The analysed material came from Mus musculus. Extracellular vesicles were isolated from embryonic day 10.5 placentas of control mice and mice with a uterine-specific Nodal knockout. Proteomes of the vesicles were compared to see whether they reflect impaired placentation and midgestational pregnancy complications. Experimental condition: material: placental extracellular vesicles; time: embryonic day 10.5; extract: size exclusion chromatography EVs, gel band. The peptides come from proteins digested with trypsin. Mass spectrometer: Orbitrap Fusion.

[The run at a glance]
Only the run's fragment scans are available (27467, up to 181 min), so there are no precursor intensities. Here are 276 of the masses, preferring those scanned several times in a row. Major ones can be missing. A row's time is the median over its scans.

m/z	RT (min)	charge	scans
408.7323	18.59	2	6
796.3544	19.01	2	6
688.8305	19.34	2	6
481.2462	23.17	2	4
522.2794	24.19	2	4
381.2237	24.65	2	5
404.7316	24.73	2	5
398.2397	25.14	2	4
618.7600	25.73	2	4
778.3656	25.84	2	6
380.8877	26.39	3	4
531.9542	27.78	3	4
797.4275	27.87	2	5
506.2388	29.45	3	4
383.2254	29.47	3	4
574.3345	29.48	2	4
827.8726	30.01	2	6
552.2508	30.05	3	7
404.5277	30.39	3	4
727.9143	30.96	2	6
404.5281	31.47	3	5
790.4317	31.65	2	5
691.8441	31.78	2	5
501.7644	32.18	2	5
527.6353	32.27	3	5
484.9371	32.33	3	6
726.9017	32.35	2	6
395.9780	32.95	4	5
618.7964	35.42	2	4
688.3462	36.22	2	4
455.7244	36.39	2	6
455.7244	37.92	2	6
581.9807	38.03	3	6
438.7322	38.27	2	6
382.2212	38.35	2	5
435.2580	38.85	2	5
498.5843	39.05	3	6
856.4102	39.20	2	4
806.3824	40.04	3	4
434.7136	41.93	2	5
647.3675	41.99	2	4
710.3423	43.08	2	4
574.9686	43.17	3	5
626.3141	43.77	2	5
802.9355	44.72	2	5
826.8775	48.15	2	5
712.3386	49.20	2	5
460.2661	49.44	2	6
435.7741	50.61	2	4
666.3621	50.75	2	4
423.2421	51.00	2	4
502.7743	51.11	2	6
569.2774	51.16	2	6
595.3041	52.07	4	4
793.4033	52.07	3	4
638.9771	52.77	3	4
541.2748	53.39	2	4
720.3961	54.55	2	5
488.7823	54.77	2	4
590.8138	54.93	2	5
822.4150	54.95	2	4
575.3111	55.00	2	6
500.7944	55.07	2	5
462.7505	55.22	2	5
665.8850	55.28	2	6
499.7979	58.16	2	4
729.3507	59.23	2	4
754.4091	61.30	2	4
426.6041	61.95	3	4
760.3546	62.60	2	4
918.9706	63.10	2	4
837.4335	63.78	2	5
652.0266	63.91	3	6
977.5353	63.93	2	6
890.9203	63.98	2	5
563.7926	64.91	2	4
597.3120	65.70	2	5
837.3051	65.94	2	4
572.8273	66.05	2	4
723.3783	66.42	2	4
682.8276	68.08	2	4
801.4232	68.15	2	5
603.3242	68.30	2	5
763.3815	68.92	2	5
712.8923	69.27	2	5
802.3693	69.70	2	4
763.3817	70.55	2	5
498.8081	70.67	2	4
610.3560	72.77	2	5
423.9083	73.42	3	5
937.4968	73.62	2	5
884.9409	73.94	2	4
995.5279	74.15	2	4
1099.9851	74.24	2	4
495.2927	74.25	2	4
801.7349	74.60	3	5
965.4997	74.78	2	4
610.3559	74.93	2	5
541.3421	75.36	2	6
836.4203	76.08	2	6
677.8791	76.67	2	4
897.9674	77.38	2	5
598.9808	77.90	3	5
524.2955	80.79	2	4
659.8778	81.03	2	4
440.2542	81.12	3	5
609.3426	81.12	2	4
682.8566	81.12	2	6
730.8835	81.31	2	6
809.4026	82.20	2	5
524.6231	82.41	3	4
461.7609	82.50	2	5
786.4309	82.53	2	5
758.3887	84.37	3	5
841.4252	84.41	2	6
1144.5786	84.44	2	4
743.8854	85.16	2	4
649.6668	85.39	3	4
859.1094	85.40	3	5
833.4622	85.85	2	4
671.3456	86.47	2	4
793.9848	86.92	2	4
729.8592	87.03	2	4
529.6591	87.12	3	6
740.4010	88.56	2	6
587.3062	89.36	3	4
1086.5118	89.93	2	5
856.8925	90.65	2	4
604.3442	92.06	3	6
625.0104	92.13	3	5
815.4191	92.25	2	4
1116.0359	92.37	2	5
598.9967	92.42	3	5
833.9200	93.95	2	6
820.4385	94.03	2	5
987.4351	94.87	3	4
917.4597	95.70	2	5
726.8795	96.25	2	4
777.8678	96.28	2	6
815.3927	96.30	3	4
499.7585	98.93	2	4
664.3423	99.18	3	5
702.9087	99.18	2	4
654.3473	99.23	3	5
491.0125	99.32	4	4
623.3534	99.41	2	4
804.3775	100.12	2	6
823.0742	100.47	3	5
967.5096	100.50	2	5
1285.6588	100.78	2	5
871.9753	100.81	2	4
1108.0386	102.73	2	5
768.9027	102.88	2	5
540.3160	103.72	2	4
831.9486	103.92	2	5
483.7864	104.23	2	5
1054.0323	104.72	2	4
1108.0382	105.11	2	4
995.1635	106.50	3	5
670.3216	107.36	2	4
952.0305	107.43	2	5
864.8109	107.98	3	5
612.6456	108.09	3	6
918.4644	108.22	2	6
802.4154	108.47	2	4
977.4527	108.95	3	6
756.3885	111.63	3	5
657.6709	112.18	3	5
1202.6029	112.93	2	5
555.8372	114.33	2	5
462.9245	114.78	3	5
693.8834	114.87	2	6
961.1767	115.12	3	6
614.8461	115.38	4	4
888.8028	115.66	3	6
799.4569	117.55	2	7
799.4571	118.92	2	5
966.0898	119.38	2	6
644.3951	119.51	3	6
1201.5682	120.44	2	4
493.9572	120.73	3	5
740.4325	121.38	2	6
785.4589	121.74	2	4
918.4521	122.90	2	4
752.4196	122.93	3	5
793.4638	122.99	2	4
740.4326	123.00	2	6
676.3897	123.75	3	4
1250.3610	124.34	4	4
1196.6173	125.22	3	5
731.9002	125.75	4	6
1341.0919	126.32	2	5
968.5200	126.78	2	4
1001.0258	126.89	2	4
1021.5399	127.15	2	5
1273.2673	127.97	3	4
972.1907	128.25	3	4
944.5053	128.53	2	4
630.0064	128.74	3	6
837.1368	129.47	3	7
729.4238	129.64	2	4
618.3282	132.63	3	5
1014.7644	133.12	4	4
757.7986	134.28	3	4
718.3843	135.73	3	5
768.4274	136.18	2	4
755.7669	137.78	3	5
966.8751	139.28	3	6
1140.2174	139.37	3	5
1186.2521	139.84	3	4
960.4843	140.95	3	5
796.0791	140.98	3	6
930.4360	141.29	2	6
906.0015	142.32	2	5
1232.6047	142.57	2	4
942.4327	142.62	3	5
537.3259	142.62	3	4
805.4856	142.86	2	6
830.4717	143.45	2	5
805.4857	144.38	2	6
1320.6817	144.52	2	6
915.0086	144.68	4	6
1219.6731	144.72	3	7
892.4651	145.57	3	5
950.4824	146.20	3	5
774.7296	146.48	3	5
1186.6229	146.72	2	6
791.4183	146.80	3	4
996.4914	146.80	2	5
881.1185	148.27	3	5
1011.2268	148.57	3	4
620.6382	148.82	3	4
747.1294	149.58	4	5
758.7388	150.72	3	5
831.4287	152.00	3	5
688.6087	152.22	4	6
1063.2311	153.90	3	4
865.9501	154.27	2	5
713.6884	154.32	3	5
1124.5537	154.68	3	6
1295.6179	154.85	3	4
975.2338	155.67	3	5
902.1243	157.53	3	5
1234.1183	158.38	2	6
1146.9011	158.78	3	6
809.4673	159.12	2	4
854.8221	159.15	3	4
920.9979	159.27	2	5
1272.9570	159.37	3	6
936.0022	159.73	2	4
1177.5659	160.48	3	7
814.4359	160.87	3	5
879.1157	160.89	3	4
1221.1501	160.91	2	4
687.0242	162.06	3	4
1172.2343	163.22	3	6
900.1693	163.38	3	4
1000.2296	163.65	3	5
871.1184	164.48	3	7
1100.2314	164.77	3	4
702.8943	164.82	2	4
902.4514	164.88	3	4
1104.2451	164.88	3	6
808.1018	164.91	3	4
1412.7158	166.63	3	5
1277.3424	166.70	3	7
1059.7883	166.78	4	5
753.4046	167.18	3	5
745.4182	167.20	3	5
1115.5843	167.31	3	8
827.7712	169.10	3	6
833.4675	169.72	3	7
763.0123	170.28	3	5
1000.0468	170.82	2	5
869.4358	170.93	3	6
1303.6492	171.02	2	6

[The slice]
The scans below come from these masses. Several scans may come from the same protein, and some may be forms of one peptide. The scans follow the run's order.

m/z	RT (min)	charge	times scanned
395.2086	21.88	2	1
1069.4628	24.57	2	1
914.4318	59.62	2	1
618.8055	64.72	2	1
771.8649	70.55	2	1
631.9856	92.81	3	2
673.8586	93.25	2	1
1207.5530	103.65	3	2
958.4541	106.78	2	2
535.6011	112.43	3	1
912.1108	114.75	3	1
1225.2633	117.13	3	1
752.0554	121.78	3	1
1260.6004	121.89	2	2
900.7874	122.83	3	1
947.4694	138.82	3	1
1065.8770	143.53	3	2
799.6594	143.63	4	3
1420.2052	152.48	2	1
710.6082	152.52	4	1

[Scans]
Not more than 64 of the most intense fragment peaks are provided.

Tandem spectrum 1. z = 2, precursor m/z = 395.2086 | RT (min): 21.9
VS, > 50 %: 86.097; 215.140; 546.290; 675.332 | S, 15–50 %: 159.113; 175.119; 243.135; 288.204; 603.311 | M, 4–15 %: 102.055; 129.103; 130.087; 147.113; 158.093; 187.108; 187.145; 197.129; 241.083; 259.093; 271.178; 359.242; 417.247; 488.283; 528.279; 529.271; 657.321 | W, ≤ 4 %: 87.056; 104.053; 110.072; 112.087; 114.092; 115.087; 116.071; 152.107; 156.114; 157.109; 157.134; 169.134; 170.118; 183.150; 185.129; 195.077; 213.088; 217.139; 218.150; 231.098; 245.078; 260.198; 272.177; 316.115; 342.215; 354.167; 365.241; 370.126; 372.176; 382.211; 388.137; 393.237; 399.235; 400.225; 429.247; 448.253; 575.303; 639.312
Fragment ions:
y1	175.119
y2	288.204
y3	359.242
y4	488.283
y5	603.311
b2	187.108
y1-H2O	157.109
y1-NH3	158.093
y2-NH3	271.178
y3-NH3	342.215
a2	159.113
int AL-CO	157.134
int AL	185.129
int DE	245.078
int DEA	316.115
imm(L/I)	86.097
imm(E)	102.055
imm(R-NH3)	112.087
y2-NH3 13C	272.177
First choice: SVDEALR, probability 0.90

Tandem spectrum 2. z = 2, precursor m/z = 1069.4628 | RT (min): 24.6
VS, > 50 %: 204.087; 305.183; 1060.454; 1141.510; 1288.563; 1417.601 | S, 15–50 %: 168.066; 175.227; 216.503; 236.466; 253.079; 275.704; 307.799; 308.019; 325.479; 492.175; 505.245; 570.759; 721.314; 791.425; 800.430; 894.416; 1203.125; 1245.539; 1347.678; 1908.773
Fragment ions:
y3	305.183
y12	1141.510
y13	1288.563
y14	1417.601
y19	1908.773
b7	721.314
p-H2O^2+	1060.454
First choice: TKSC[+58.0055]SGVEFSTSGSSNTDTGK, probability 0.90

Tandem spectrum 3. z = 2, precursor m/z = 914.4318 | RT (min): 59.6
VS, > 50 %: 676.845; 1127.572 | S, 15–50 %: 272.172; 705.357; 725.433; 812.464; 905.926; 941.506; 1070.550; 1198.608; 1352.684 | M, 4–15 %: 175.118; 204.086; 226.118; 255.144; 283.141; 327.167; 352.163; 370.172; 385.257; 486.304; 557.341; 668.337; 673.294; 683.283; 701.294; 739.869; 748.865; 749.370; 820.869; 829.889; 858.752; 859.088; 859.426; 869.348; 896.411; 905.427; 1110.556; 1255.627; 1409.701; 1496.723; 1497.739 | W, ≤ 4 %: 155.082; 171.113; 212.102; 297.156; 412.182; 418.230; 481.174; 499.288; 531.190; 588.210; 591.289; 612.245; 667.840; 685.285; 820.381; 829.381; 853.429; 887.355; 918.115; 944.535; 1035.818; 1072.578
Fragment ions:
y1	175.118
y2	272.172
y3	385.257
y4	486.304
y5	557.341
y7	725.433
y8	812.464
y9	941.506
y10	1070.550
y11	1127.572
y12	1198.608
y13	1255.627
y14	1352.684
y14^2+	676.845
y15	1409.701
y15^2+	705.357
y16	1496.723
y16^2+	748.865
y17^2+	829.381
b2	171.113
b8	701.294
b10	887.355
y2-NH3	255.144
y12-NH3^2+	591.289
y14-H2O^2+	667.840
y14-NH3^2+	668.337
y16-H2O^2+	739.869
y17-H2O^2+	820.381
y17-NH3^2+	820.869
b7-H2O	612.245
b8-H2O	683.283
b10-H2O	869.348
a8	673.294
p-H2O^2+	905.427
p-NH3^2+	905.926
int GP	155.082
int GPG	212.102
int PGA	226.118
int GPGA	283.141
int SPAA	327.167
int PGAGE	412.182
y16^2+ 13C	749.370
y17^2+ 13C	829.889
y16 13C	1497.739
First choice: GLC[+58.0055]SGPGAGEESPAATLPR, probability 0.90

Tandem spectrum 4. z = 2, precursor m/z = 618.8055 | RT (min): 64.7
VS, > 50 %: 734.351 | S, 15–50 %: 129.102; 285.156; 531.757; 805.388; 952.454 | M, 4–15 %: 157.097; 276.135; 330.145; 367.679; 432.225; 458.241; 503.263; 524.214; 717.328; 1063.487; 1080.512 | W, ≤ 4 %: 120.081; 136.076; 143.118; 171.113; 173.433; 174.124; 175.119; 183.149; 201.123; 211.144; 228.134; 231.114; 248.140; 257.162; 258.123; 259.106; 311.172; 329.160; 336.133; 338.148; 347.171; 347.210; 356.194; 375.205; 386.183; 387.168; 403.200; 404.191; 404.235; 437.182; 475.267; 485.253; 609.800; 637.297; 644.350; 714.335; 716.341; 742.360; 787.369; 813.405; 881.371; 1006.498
Fragment ions:
y1	175.119
y2	336.133
y3	437.182
y4	524.214
y5	637.297
y6	734.351
y6^2+	367.679
y7	805.388
y7^2+	403.200
y8	952.454
y9	1080.512
b2	157.097
b3	285.156
b4	432.225
b5	503.263
y6-H2O	716.341
y6-NH3	717.328
y9-NH3	1063.487
y9-H2O^2+	531.757
b5-H2O	485.253
a2	129.102
a3	257.162
a4	404.235
a5	475.267
p-H2O^2+	609.800
int PL-CO	183.149
int LS	201.123
int PL	211.144
int VQ	228.134
int QF-CO	248.140
int QF	276.135
int QFA	347.171
int VQF	375.205
imm(F)	120.081
First choice: GVQFAPLSTC[+58.0055]R, probability 0.90

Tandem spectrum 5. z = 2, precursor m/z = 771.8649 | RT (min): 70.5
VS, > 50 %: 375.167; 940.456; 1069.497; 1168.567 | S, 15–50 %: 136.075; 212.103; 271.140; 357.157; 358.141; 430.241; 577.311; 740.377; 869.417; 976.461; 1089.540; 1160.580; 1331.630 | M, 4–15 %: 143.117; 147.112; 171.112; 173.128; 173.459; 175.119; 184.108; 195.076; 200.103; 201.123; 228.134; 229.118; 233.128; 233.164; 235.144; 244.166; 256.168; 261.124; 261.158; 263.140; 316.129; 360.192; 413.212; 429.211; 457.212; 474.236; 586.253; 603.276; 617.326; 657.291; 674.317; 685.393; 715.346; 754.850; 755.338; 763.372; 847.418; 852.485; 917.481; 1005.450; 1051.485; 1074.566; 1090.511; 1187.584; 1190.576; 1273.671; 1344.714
Fragment ions:
y1	175.119
y4	430.241
y5	577.311
y6	740.377
y7	869.417
y8	940.456
y9	1069.497
y10	1168.567
y11	1331.630
b2	212.103
b3	375.167
b4	474.236
b5	603.276
b6	674.317
y4-NH3	413.212
y9-H2O	1051.485
b2-NH3	195.076
b3-H2O	357.157
b3-NH3	358.141
b4-NH3	457.212
b5-NH3	586.253
b6-NH3	657.291
a2	184.108
int VE-CO	201.123
int VE	229.118
int PY-CO	233.128
int YV-CO	235.144
int PY	261.124
int YV	263.140
int PYV	360.192
imm(Y)	136.075
First choice: NPYVEAEYFPTGR, probability 0.99

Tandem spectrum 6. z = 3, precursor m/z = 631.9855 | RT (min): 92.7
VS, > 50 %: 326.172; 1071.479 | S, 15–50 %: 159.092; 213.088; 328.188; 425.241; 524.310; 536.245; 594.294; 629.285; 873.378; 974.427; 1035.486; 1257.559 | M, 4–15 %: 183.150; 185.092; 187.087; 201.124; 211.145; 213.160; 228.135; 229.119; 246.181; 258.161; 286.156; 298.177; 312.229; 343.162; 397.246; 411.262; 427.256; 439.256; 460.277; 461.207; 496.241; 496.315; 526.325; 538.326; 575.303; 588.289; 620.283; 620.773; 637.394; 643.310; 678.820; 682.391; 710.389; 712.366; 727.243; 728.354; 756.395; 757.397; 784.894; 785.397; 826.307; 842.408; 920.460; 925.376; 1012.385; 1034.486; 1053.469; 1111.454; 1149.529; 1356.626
Fragment ions:
y2	246.181
y4	460.277
y5	575.303
y6	712.366
y7	873.378
y8	974.427
y9	1071.479
y9^2+	536.245
y10	1257.559
y10^2+	629.285
y11	1356.626
y11^2+	678.820
y12^2+	728.354
y13^2+	784.894
y14^2+	842.408
y15^3+	594.294
b2	211.145
b3	326.172
b4	439.256
b5	538.326
b6	637.394
y9-H2O	1053.469
y10-H2O^2+	620.283
y10-NH3^2+	620.773
a2	183.150
a3	298.177
a4	411.262
int PD-CO	185.092
int DI-CO	201.124
int PD	213.088
int IV	213.160
int DI	229.119
int VW-CO	258.161
int VW	286.156
int IVV	312.229
int DIV	328.188
int PDIV	425.241
int DIVV	427.256
int PDIVV	524.310
int PDIVVW	710.389
int PTC[+58.0055]HDD	727.243
imm(W)	159.092
y13^2+ 13C	785.397
First choice: IPDIVVWPTC[+58.0055]HDDVVK, probability 0.90

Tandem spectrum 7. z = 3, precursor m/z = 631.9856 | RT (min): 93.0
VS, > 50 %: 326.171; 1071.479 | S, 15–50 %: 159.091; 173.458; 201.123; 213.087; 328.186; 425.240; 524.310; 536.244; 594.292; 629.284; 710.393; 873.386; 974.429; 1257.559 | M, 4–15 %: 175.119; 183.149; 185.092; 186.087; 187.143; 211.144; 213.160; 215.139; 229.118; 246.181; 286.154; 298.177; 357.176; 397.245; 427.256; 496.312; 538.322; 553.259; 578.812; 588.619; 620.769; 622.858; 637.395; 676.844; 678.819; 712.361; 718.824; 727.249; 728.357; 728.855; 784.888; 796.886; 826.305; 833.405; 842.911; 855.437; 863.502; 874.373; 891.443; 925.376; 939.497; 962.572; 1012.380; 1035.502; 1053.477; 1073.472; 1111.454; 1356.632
The same precursor as scan 6 and at about the same time. The peaks in common include scan 6's y9^2+, y10, y10^2+, y11, y11^2+, y12^2+, y13^2+ and y15^3+.
Fragment ions:
y2	246.181
y6	712.361
y7	873.386
y8	974.429
y9	1071.479
y9^2+	536.244
y10	1257.559
y10^2+	629.284
y11	1356.632
y11^2+	678.819
y12^2+	728.357
y13^2+	784.888
y15^3+	594.292
b2	211.144
b3	326.171
b5	538.322
b6	637.395
y9-H2O	1053.477
y10-NH3^2+	620.769
y14-H2O^2+	833.405
a2	183.149
a3	298.177
int PD-CO	185.092
int DI-CO	201.123
int PD	213.087
int IV	213.160
int DI	229.118
int VW	286.154
int DIV	328.186
int PDIV	425.240
int DIVV	427.256
int PDIVV	524.310
int PDIVVW	710.393
imm(W)	159.091
y12^2+ 13C	728.855
First choice: IPDIVVWPTC[+58.0055]HDDVVK, probability 0.90

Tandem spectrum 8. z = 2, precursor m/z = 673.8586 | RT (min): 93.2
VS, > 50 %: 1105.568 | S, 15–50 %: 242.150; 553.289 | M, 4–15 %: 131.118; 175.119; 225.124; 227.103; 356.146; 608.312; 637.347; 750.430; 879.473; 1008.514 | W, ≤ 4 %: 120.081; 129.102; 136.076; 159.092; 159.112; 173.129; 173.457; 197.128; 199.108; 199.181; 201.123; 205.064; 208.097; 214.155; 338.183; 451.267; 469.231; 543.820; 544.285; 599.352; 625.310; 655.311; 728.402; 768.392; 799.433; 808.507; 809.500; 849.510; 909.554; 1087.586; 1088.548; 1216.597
Fragment ions:
y1	175.119
y2	338.183
y3	451.267
y4	637.347
y5	750.430
y6	879.473
y7	1008.514
y8	1105.568
y8^2+	553.289
b2	242.150
y8-NH3	1088.548
y8-H2O^2+	544.285
y9-NH3	1216.597
y9-H2O^2+	608.312
b2-NH3	225.124
a2	214.155
int PE-CO	199.108
int PE	227.103
int PEE	356.146
int PEEL	469.231
int PEELW	655.311
int PEELWL	768.392
imm(Y)	136.076
imm(W)	159.092
First choice: IQPEELWLYR, probability 0.99

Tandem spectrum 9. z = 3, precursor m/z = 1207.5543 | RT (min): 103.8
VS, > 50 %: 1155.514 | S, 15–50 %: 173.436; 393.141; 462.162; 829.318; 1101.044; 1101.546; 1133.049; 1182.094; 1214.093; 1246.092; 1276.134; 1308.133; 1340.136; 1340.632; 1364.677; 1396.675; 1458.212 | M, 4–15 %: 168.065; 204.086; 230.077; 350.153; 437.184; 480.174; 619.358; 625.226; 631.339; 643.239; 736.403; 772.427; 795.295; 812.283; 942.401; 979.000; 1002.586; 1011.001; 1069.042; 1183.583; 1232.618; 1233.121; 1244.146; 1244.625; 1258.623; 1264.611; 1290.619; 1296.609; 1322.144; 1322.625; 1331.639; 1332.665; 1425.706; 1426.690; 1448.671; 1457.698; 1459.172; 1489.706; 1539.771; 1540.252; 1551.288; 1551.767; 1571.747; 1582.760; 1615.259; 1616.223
Fragment ions: nothing assigned
First choice: none found

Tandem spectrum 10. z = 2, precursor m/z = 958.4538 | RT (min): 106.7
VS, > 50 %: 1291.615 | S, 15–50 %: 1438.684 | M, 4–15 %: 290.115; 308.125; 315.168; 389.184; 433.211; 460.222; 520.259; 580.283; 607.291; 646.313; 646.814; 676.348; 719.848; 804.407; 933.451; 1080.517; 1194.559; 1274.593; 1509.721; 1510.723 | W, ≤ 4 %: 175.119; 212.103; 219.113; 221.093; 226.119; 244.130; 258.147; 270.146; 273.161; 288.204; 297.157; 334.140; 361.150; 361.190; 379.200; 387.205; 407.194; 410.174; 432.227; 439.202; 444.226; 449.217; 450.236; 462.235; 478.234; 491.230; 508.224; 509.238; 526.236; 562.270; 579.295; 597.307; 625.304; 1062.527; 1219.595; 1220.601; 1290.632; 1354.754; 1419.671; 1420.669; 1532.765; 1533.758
Fragment ions:
y1	175.119
y2	288.204
y3	449.217
y4	520.259
y6	676.348
y7	804.407
y8	933.451
y9	1080.517
y10	1194.559
y11	1291.615
y11^2+	646.313
y12	1438.684
y12^2+	719.848
y13	1509.721
b2	221.093
b3	308.125
b4	407.194
b5	478.234
b6	625.304
y11-NH3	1274.593
y12-H2O	1420.669
b3-H2O	290.115
b4-H2O	389.184
b5-H2O	460.222
b6-H2O	607.291
a4	379.200
a5	450.236
a6	597.307
int PN	212.103
int AF	219.113
int GSV-H2O	226.119
int GSV	244.130
int SVA	258.147
int GSVA	315.168
y11^2+ 13C	646.814
y13 13C	1510.723
First choice: YGSVAFPNFEQGVAC[+58.0055]LR, probability 0.90

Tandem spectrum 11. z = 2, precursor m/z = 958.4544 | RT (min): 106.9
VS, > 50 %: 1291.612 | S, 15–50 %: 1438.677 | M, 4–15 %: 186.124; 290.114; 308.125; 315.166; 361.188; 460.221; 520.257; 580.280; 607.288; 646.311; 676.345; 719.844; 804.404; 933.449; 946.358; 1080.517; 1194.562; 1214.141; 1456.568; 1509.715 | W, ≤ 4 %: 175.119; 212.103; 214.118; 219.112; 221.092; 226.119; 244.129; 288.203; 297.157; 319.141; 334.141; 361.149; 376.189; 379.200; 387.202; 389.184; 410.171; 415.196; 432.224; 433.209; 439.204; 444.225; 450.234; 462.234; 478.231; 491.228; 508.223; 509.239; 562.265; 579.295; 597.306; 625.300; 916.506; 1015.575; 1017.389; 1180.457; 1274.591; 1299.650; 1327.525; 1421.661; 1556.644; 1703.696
The same precursor as scan 10 and at about the same time. The peaks in common include that scan's y8, y9, y10, y11, y11^2+, y12, y12^2+ and y13.
Fragment ions:
y1	175.119
y2	288.203
y4	520.257
y6	676.345
y7	804.404
y8	933.449
y9	1080.517
y10	1194.562
y11	1291.612
y11^2+	646.311
y12	1438.677
y12^2+	719.844
y13	1509.715
b2	221.092
b3	308.125
b5	478.231
b6	625.300
y11-NH3	1274.591
y12-NH3	1421.661
b3-H2O	290.114
b4-H2O	389.184
b5-H2O	460.221
b6-H2O	607.288
a5	450.234
a6	597.306
int PN	212.103
int AF	219.112
int GSV-H2O	226.119
int GSV	244.129
int GSVA	315.166
First choice: YGSVAFPNFEQGVAC[+58.0055]LR, probability 0.90

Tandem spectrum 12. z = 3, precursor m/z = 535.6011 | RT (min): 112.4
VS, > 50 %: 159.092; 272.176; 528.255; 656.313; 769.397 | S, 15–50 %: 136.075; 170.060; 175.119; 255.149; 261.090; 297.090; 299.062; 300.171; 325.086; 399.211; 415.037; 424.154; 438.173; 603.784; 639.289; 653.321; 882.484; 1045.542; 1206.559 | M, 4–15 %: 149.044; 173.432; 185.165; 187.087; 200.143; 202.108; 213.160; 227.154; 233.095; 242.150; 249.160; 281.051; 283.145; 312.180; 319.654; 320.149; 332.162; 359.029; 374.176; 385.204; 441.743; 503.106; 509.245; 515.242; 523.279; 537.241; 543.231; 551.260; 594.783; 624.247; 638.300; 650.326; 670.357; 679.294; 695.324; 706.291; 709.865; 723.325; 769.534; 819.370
Fragment ions:
y1	175.119
y2	312.180
y3	399.211
y4	528.255
y5	656.313
y6	769.397
y6^2+	385.204
y7	882.484
y7^2+	441.743
y8	1045.542
y8^2+	523.279
y9^2+	603.784
y10^2+	653.321
y11^2+	709.865
b2	300.171
b5	723.325
y5-H2O	638.300
y5-NH3	639.289
y5-H2O^2+	319.654
y5-NH3^2+	320.149
y9-H2O^2+	594.783
a2	272.176
a5	695.324
int LV-CO	185.165
int LV	213.160
int VC[+58.0055]-CO	233.095
int LQ	242.150
int VC[+58.0055]	261.090
int C[+58.0055]Y-CO	297.090
int C[+58.0055]Y	325.086
int LVC[+58.0055]	374.176
int VC[+58.0055]Y	424.154
int C[+58.0055]YL	438.173
int LVC[+58.0055]Y	537.241
int C[+58.0055]YLL	551.260
imm(Y)	136.075
imm(W)	159.092
First choice: WLVC[+58.0055]YLLQESHR, probability 0.90

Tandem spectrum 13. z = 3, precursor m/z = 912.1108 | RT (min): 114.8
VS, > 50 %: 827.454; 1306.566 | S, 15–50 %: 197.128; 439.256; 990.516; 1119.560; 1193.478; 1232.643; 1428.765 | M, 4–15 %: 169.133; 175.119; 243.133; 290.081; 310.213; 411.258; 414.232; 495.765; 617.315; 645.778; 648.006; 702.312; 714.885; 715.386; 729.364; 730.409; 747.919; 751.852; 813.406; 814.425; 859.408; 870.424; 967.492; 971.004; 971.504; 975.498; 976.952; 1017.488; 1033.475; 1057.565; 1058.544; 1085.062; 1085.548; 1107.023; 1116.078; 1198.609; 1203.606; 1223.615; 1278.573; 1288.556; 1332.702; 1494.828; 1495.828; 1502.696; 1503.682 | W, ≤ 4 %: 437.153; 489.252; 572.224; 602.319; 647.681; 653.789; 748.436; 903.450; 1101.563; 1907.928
Fragment ions:
y1	175.119
y3	489.252
y4	617.315
y5	730.409
y6	827.454
y6^2+	414.232
y7	990.516
y7^2+	495.765
y8	1119.560
y9	1232.643
y11	1428.765
y11^2+	714.885
b2	290.081
b3	437.153
b10	1193.478
b11	1306.566
b11^2+	653.789
b12^2+	702.312
b13	1502.696
b13^2+	751.852
y8-H2O	1101.563
b11-H2O	1288.556
a11	1278.573
int PV-CO	169.133
int PV	197.128
int EI	243.133
int IPV	310.213
int EIPV	439.256
int PVLEY	602.319
y11^2+ 13C	715.386
b13 13C	1503.682
First choice: C[+58.0055]QFGPTDKEEIPVLEYPLQQWR, probability 0.90

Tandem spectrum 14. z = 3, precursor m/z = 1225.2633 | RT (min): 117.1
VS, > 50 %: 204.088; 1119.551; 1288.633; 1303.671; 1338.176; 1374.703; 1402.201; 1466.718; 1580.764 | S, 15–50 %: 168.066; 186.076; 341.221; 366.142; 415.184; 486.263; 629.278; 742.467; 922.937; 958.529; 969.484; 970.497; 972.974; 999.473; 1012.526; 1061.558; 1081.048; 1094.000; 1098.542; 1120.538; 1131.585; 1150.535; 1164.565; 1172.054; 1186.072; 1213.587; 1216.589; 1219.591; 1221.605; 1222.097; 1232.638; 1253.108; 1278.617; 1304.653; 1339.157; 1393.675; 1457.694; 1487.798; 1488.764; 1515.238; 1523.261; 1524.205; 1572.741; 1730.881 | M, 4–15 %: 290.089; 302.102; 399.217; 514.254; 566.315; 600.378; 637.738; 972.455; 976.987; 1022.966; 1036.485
Fragment ions:
y5	600.378
y7	742.467
y9	958.529
y10	1119.551
y11	1232.638
y12	1303.671
y13	1374.703
y14	1487.798
y17	1730.881
y20^2+	1012.526
y21^2+	1081.048
y22^2+	1131.585
y24^2+	1253.108
y25^2+	1288.633
y26^2+	1338.176
y29^2+	1523.261
y30^2+	1580.764
b4	415.184
b5	514.254
b6	629.278
b9	999.473
b10	1098.542
b17^2+	922.937
b18^2+	972.455
b20^2+	1036.485
b21^2+	1094.000
b22^2+	1150.535
b23^2+	1186.072
b24^2+	1221.605
b28^2+	1466.718
b27-NH3^2+	1393.675
b28-H2O^2+	1457.694
a5	486.263
p-NH3^3+	1219.591
int ADD	302.102
y10 13C	1120.538
b24^2+ 13C	1222.097
y12 13C	1304.653
First choice: LADDVDLEQVANETHGHVGADLAALC[+58.0055]SEAALQAIR, probability 0.90

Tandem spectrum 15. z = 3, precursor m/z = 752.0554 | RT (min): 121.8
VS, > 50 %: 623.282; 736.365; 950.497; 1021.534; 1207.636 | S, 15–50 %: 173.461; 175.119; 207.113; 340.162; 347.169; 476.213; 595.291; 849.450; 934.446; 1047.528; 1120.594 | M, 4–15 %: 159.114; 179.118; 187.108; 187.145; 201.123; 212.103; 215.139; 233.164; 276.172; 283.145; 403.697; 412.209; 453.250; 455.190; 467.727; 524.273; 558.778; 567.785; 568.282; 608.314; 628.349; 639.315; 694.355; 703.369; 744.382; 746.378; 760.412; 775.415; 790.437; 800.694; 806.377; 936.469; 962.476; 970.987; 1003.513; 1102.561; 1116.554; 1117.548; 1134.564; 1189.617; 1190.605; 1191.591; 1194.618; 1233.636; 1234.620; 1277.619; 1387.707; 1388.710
Fragment ions:
y1	175.119
y3	347.169
y4	476.213
y5	623.282
y6	736.365
y7	849.450
y8	950.497
y9	1021.534
y11	1207.636
b2	276.172
b5	595.291
b7^2+	403.697
b8	934.446
b8^2+	467.727
b9	1047.528
b9^2+	524.273
b10	1134.564
b10^2+	567.785
b11	1233.636
b13^2+	703.369
y11-H2O	1189.617
y11-NH3	1190.605
b10-H2O	1116.554
b10-H2O^2+	558.778
b11-H2O^2+	608.314
b13-H2O	1387.707
b13-H2O^2+	694.355
p-NH3^3+	746.378
int SV-CO	159.114
int SV	187.108
int TL-CO	187.145
int IS	201.123
int PN	212.103
int TL	215.139
int PNQ	340.162
int PNQI	453.250
int DPNQ	455.190
b10^2+ 13C	568.282
y11-NH3 13C	1191.591
b11 13C	1234.620
b13-H2O 13C	1388.710
First choice: FKGFDPNQISVATLLFEGDR, probability 0.99

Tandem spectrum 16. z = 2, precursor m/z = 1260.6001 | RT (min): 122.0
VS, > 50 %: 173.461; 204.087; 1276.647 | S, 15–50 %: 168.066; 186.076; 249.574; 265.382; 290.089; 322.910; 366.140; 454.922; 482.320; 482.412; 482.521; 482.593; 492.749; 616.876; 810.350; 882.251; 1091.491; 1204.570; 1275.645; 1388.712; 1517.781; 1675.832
Fragment ions:
y9	1091.491
y10	1204.570
y11	1275.645
y12	1388.712
y13	1517.781
y15	1675.832
First choice: WNTDNTLGTEIAIEDQIC[+58.0055]QGLK, probability 0.90

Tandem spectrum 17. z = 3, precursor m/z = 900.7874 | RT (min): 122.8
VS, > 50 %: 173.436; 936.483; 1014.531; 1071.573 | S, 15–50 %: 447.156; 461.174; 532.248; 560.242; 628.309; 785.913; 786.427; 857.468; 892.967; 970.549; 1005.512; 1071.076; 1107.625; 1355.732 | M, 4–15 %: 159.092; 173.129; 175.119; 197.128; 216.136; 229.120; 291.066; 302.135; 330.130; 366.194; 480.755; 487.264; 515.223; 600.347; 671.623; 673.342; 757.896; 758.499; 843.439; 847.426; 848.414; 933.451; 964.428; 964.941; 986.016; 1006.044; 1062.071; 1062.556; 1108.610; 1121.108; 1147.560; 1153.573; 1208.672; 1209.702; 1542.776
Fragment ions:
y1	175.119
y4	487.264
y5	600.347
y6	786.427
y7	857.468
y8	970.549
y9	1107.625
y10	1208.672
y11	1355.732
y13^2+	785.913
y14^2+	843.439
y15^2+	892.967
y16^2+	936.483
y17^2+	986.016
y18^2+	1014.531
y19^2+	1071.076
b4	461.174
b5	560.242
b6	673.342
y18-H2O^2+	1005.512
y18-NH3^2+	1006.044
y19-H2O^2+	1062.071
y19-NH3^2+	1062.556
a5	532.248
int EV	229.120
int C[+58.0055]E	291.066
int SVD	302.135
int GC[+58.0055]EV	447.156
imm(W)	159.092
y19^2+ 13C	1071.573
y9 13C	1108.610
First choice: LGC[+58.0055]EVLGVSVDSQFTHLAWINTPR, probability 0.90

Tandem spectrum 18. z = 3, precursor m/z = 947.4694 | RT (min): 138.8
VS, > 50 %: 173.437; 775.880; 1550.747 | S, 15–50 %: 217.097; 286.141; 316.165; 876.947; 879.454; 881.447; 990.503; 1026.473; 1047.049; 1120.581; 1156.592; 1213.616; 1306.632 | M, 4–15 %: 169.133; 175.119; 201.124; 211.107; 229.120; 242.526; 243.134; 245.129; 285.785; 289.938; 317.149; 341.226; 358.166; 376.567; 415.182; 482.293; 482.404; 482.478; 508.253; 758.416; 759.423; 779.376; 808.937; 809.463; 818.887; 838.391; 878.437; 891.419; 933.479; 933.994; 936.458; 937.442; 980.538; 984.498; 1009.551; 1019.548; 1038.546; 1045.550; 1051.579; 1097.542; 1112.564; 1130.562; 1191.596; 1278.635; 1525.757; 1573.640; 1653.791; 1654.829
Fragment ions:
y1	175.119
y4	508.253
y7	881.447
y8	1009.551
y12	1525.757
y13	1653.791
y14^2+	876.947
y15^2+	933.479
y16^2+	990.503
y17^2+	1047.049
y18^2+	1120.581
y20^2+	1213.616
b3	286.141
b4	415.182
y13-NH3^2+	818.887
y17-NH3^2+	1038.546
int DLE	358.166
y15^2+ 13C	933.994
First choice: GDLEN[+0.9840]AFLNLVQC[+58.0055]IQNKPLYFADR, probability 0.85

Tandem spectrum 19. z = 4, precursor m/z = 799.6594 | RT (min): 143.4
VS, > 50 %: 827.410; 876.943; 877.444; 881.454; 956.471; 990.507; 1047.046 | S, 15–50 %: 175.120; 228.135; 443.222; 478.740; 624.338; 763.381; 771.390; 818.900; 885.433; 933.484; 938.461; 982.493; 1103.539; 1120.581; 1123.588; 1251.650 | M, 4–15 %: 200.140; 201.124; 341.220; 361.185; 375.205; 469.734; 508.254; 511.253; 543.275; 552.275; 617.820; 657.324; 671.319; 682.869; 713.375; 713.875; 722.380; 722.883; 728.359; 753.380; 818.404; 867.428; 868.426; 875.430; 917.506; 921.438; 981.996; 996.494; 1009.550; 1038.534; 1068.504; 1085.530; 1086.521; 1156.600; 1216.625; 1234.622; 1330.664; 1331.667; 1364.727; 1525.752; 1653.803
Against scan 18, the neutral mass is about 355.22 Da heavier. Recurring here: that scan's y8, y12, y13, y14^2+, y15^2+, y16^2+, y17^2+ and y18^2+.
Fragment ions:
y1	175.120
y3	361.185
y4	508.254
y5	671.319
y7	881.454
y8	1009.550
y9	1123.588
y9^3+	375.205
y10	1251.650
y11	1364.727
y11^2+	682.869
y12	1525.752
y12^2+	763.381
y13	1653.803
y13^2+	827.410
y14^2+	876.943
y15^2+	933.484
y16^2+	990.507
y17^2+	1047.046
y18^2+	1120.581
b7	771.390
b8	885.433
b8^2+	443.222
b9	956.471
b9^2+	478.740
b10	1103.539
b10^2+	552.275
b11	1216.625
b12	1330.664
b13^2+	722.380
y10-NH3	1234.622
y10-NH3^2+	617.820
y13-H2O^2+	818.404
y13-NH3^2+	818.900
y16-NH3^2+	981.996
y17-NH3^2+	1038.534
b5-H2O	511.253
b6-H2O	624.338
b7-H2O	753.380
b8-H2O	867.428
b9-H2O	938.461
b9-H2O^2+	469.734
b10-H2O	1085.530
b10-NH3	1086.521
b12-NH3^2+	657.324
b13-H2O^2+	713.375
a2	201.124
int LN-CO	200.140
int LN	228.135
int LNL	341.220
b13-H2O^2+ 13C	713.875
b13^2+ 13C	722.883
y14^2+ 13C	877.444
y16-NH3^2+ 13C	982.493
b12 13C	1331.667
First choice: EVKGDLENAFLNLVQC[+58.0055]IQNKPLYFADR, probability 0.90

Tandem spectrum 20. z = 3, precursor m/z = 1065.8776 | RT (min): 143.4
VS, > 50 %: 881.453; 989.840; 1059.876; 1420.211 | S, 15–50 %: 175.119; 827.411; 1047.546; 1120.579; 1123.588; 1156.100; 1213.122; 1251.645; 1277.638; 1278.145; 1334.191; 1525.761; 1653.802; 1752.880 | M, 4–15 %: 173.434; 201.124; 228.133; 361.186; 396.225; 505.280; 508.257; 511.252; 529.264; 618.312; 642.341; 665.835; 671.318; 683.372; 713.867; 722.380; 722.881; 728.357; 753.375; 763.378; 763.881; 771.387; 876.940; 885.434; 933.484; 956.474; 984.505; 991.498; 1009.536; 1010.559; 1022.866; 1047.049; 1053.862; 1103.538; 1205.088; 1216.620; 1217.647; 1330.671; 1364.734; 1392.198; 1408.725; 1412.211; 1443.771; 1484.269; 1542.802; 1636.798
The same neutral mass as scan 19, in a different charge state and at about the same time. The peaks in common include that scan's y12, y12^2+, y13, y13^2+, y14^2+, y15^2+, y17^2+ and y18^2+.
Fragment ions:
y1	175.119
y3	361.186
y4	508.257
y5	671.318
y7	881.453
y8	1009.536
y8^2+	505.280
y9	1123.588
y10	1251.645
y11	1364.734
y12	1525.761
y12^2+	763.378
y13	1653.802
y13^2+	827.411
y14	1752.880
y14^2+	876.940
y15^2+	933.484
y17^2+	1047.049
y18^2+	1120.579
y19^2+	1156.100
y20^2+	1213.122
y21^2+	1277.638
y22^2+	1334.191
y24^2+	1420.211
y25^2+	1484.269
y25^3+	989.840
y26^3+	1022.866
b5	529.264
b6	642.341
b7	771.387
b8	885.434
b9	956.474
b10	1103.538
b11	1216.620
b12	1330.671
b12^2+	665.835
b13	1443.771
b13^2+	722.380
b14	1542.802
y13-NH3	1636.798
b4-H2O	396.225
b5-H2O	511.252
b7-H2O	753.375
b13-NH3^2+	713.867
a2	201.124
p-H2O^3+	1059.876
int LN	228.133
b13^2+ 13C	722.881
y12^2+ 13C	763.881
y17^2+ 13C	1047.546
y21^2+ 13C	1278.145
First choice: EVKGDLENAFLNLVQC[+58.0055]IQNKPLYFADR, probability 0.90

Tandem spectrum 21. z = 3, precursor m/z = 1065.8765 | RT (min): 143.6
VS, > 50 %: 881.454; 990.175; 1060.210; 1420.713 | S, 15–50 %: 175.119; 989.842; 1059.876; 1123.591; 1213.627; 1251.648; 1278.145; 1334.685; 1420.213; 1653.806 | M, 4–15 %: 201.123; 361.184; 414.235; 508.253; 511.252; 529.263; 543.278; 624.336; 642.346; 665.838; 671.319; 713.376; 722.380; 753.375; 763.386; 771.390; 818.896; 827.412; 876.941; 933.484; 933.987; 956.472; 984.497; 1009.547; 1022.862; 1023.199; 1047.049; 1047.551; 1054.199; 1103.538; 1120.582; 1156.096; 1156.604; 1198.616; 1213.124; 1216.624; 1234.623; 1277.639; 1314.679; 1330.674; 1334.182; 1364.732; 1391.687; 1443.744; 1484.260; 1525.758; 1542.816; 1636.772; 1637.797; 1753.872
The same neutral mass as scan 19, in a different charge state and at about the same time. Recurring here: scan 19's y12, y12^2+, y13, y13^2+, y14^2+, y15^2+, y17^2+ and y18^2+.
Fragment ions:
y1	175.119
y3	361.184
y4	508.253
y5	671.319
y7	881.454
y8	1009.547
y9	1123.591
y10	1251.648
y11	1364.732
y12	1525.758
y12^2+	763.386
y13	1653.806
y13^2+	827.412
y14^2+	876.941
y15^2+	933.484
y17^2+	1047.049
y18^2+	1120.582
y19^2+	1156.096
y20^2+	1213.124
y21^2+	1277.639
y22^2+	1334.182
y23^2+	1391.687
y24^2+	1420.213
y25^2+	1484.260
y25^3+	989.842
y26^3+	1022.862
b4	414.235
b5	529.263
b6	642.346
b7	771.390
b9	956.472
b10	1103.538
b11	1216.624
b12	1330.674
b12^2+	665.838
b13	1443.744
b13^2+	722.380
b14	1542.816
y10-NH3	1234.623
y13-NH3	1636.772
y13-NH3^2+	818.896
b5-H2O	511.252
b6-H2O	624.336
b7-H2O	753.375
b11-H2O	1198.616
b13-H2O^2+	713.376
a2	201.123
p-H2O^3+	1059.876
p-NH3^3+	1060.210
y15^2+ 13C	933.987
y25^3+ 13C	990.175
y26^3+ 13C	1023.199
y17^2+ 13C	1047.551
y19^2+ 13C	1156.604
y20^2+ 13C	1213.627
y21^2+ 13C	1278.145
y22^2+ 13C	1334.685
y24^2+ 13C	1420.713
y13-NH3 13C	1637.797
First choice: EVKGDLENAFLNLVQC[+58.0055]IQNKPLYFADR, probability 0.90

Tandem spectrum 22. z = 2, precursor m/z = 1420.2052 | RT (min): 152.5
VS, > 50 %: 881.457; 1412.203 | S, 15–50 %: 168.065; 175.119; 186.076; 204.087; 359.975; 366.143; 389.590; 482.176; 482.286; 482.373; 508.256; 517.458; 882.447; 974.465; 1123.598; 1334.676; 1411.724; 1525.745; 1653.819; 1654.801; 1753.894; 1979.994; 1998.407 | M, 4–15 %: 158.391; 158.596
Compared with scan 18, this peptide measures about 0.99 Da lighter. Recurring here: scan 18's y1, y4, y7, y12 and y13.
Fragment ions:
y1	175.119
y4	508.256
y7	881.457
y9	1123.598
y12	1525.745
y13	1653.819
y16	1979.994
b9	974.465
p-NH3^2+	1411.724
y7 13C	882.447
p-NH3^2+ 13C	1412.203
y13 13C	1654.801
First choice: GDLENAFLNLVQC[+58.0055]IQNKPLYFADR, probability 0.90

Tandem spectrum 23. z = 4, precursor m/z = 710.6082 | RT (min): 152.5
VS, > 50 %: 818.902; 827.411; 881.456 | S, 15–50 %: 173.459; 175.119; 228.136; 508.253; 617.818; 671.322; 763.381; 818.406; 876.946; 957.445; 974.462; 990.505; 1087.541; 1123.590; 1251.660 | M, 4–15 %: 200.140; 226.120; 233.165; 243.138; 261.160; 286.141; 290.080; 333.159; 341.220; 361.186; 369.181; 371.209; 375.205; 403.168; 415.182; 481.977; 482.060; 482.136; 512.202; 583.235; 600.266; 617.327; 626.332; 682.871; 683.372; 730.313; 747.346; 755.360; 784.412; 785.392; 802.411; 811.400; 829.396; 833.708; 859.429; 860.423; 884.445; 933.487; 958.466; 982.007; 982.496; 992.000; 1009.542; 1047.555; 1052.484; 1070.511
The same neutral mass as scan 22, in a different charge state and at about the same time. Shared peaks include that scan's b9, y1, y4, y7 and y9.
Fragment ions:
y1	175.119
y3	361.186
y4	508.253
y5	671.322
y6	784.412
y7	881.456
y8	1009.542
y9	1123.590
y9^3+	375.205
y10	1251.660
y10^2+	626.332
y11^2+	682.871
y12^2+	763.381
y13^2+	827.411
y14^2+	876.946
y15^2+	933.487
y16^2+	990.505
b3	286.141
b4	415.182
b6	600.266
b7	747.346
b8	860.423
b9	974.462
b10	1087.541
y10-H2O^2+	617.327
y10-NH3^2+	617.818
y13-H2O^2+	818.406
y13-NH3^2+	818.902
y16-NH3^2+	982.007
b5-NH3	512.202
b6-NH3	583.235
b7-NH3	730.313
b9-NH3	957.445
b10-NH3	1070.511
int LN-CO	200.140
int LN	228.136
int FL-CO	233.165
int LE	243.138
int FL	261.160
int QC[+58.0055]	290.080
int NAF	333.159
int LNL	341.220
int QNK	371.209
int QC[+58.0055]I	403.168
y11^2+ 13C	683.372
y16-NH3^2+ 13C	982.496
First choice: GDLENAFLNLVQC[+58.0055]IQNKPLYFADR, probability 0.90

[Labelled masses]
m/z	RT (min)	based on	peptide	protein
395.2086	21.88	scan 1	SVDEALR	Prdx2 (or a close relative)
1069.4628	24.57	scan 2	TKSC[+58.0055]SGVEFSTSGSSNTDTGK	Vdac2
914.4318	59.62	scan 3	GLC[+58.0055]SGPGAGEESPAATLPR	Pgrmc2
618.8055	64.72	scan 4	GVQFAPLSTC[+58.0055]R	Agps
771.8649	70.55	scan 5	NPYVEAEYFPTGR	Plpp5
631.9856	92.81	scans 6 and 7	IPDIVVWPTC[+58.0055]HDDVVK	Agps
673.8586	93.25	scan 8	IQPEELWLYR	Plpp5
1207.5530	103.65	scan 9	no label	-
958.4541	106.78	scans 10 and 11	YGSVAFPNFEQGVAC[+58.0055]LR	Agps
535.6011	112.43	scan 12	WLVC[+58.0055]YLLQESHR	Acox3
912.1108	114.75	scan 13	C[+58.0055]QFGPTDKEEIPVLEYPLQQWR	Acox3
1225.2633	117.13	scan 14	LADDVDLEQVANETHGHVGADLAALC[+58.0055]SEAALQAIR	Vcp
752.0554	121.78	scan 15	FKGFDPNQISVATLLFEGDR	Agps
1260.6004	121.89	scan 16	WNTDNTLGTEIAIEDQIC[+58.0055]QGLK	Vdac2
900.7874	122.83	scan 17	LGC[+58.0055]EVLGVSVDSQFTHLAWINTPR	Prdx2
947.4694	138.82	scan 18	GDLEN[+0.9840]AFLNLVQC[+58.0055]IQNKPLYFADR	Anxa2
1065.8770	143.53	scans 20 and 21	EVKGDLENAFLNLVQC[+58.0055]IQNKPLYFADR	Anxa2
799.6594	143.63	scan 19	EVKGDLENAFLNLVQC[+58.0055]IQNKPLYFADR	Anxa2
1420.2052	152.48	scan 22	GDLENAFLNLVQC[+58.0055]IQNKPLYFADR	Anxa2
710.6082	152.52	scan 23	GDLENAFLNLVQC[+58.0055]IQNKPLYFADR	Anxa2

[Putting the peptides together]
- Scans 1 and 17: 2 peptides of Peroxiredoxin-2 (Prdx2, Q61171). These scans cover residues 68-91 and 151-157 of its 198 residues. 1 of the peptides could also come from a close relative.
- Scans 2 and 16: 2 peptides of Non-selective voltage-gated ion channel VDAC2 (Vdac2, Q60930). These scans cover residues 45-65 and 87-108 of its 295 residues.
- Scans 4, 6, 7, 10, 11 and 15: 4 peptides of Alkyldihydroxyacetonephosphate synthase, peroxisomal (Agps, Q8C0I1). These scans cover residues 192-207, 377-393, 442-461 and 543-553 of its 645 residues.
- Scans 5 and 8: 2 peptides of Phospholipid phosphatase 5 (Plpp5, Q3UMZ3). These scans cover residues 33-55 of its 260 residues.
- Scans 12 and 13: 2 peptides of Peroxisomal acyl-coenzyme A oxidase 3 (Acox3, Q9EPL9). These scans cover residues 334-355 and 520-531 of its 700 residues.
- Scans 18, 19, 20, 21, 22 and 23: 2 peptides of Annexin A2 (Anxa2, P07356). These scans cover residues 247-273 of its 339 residues.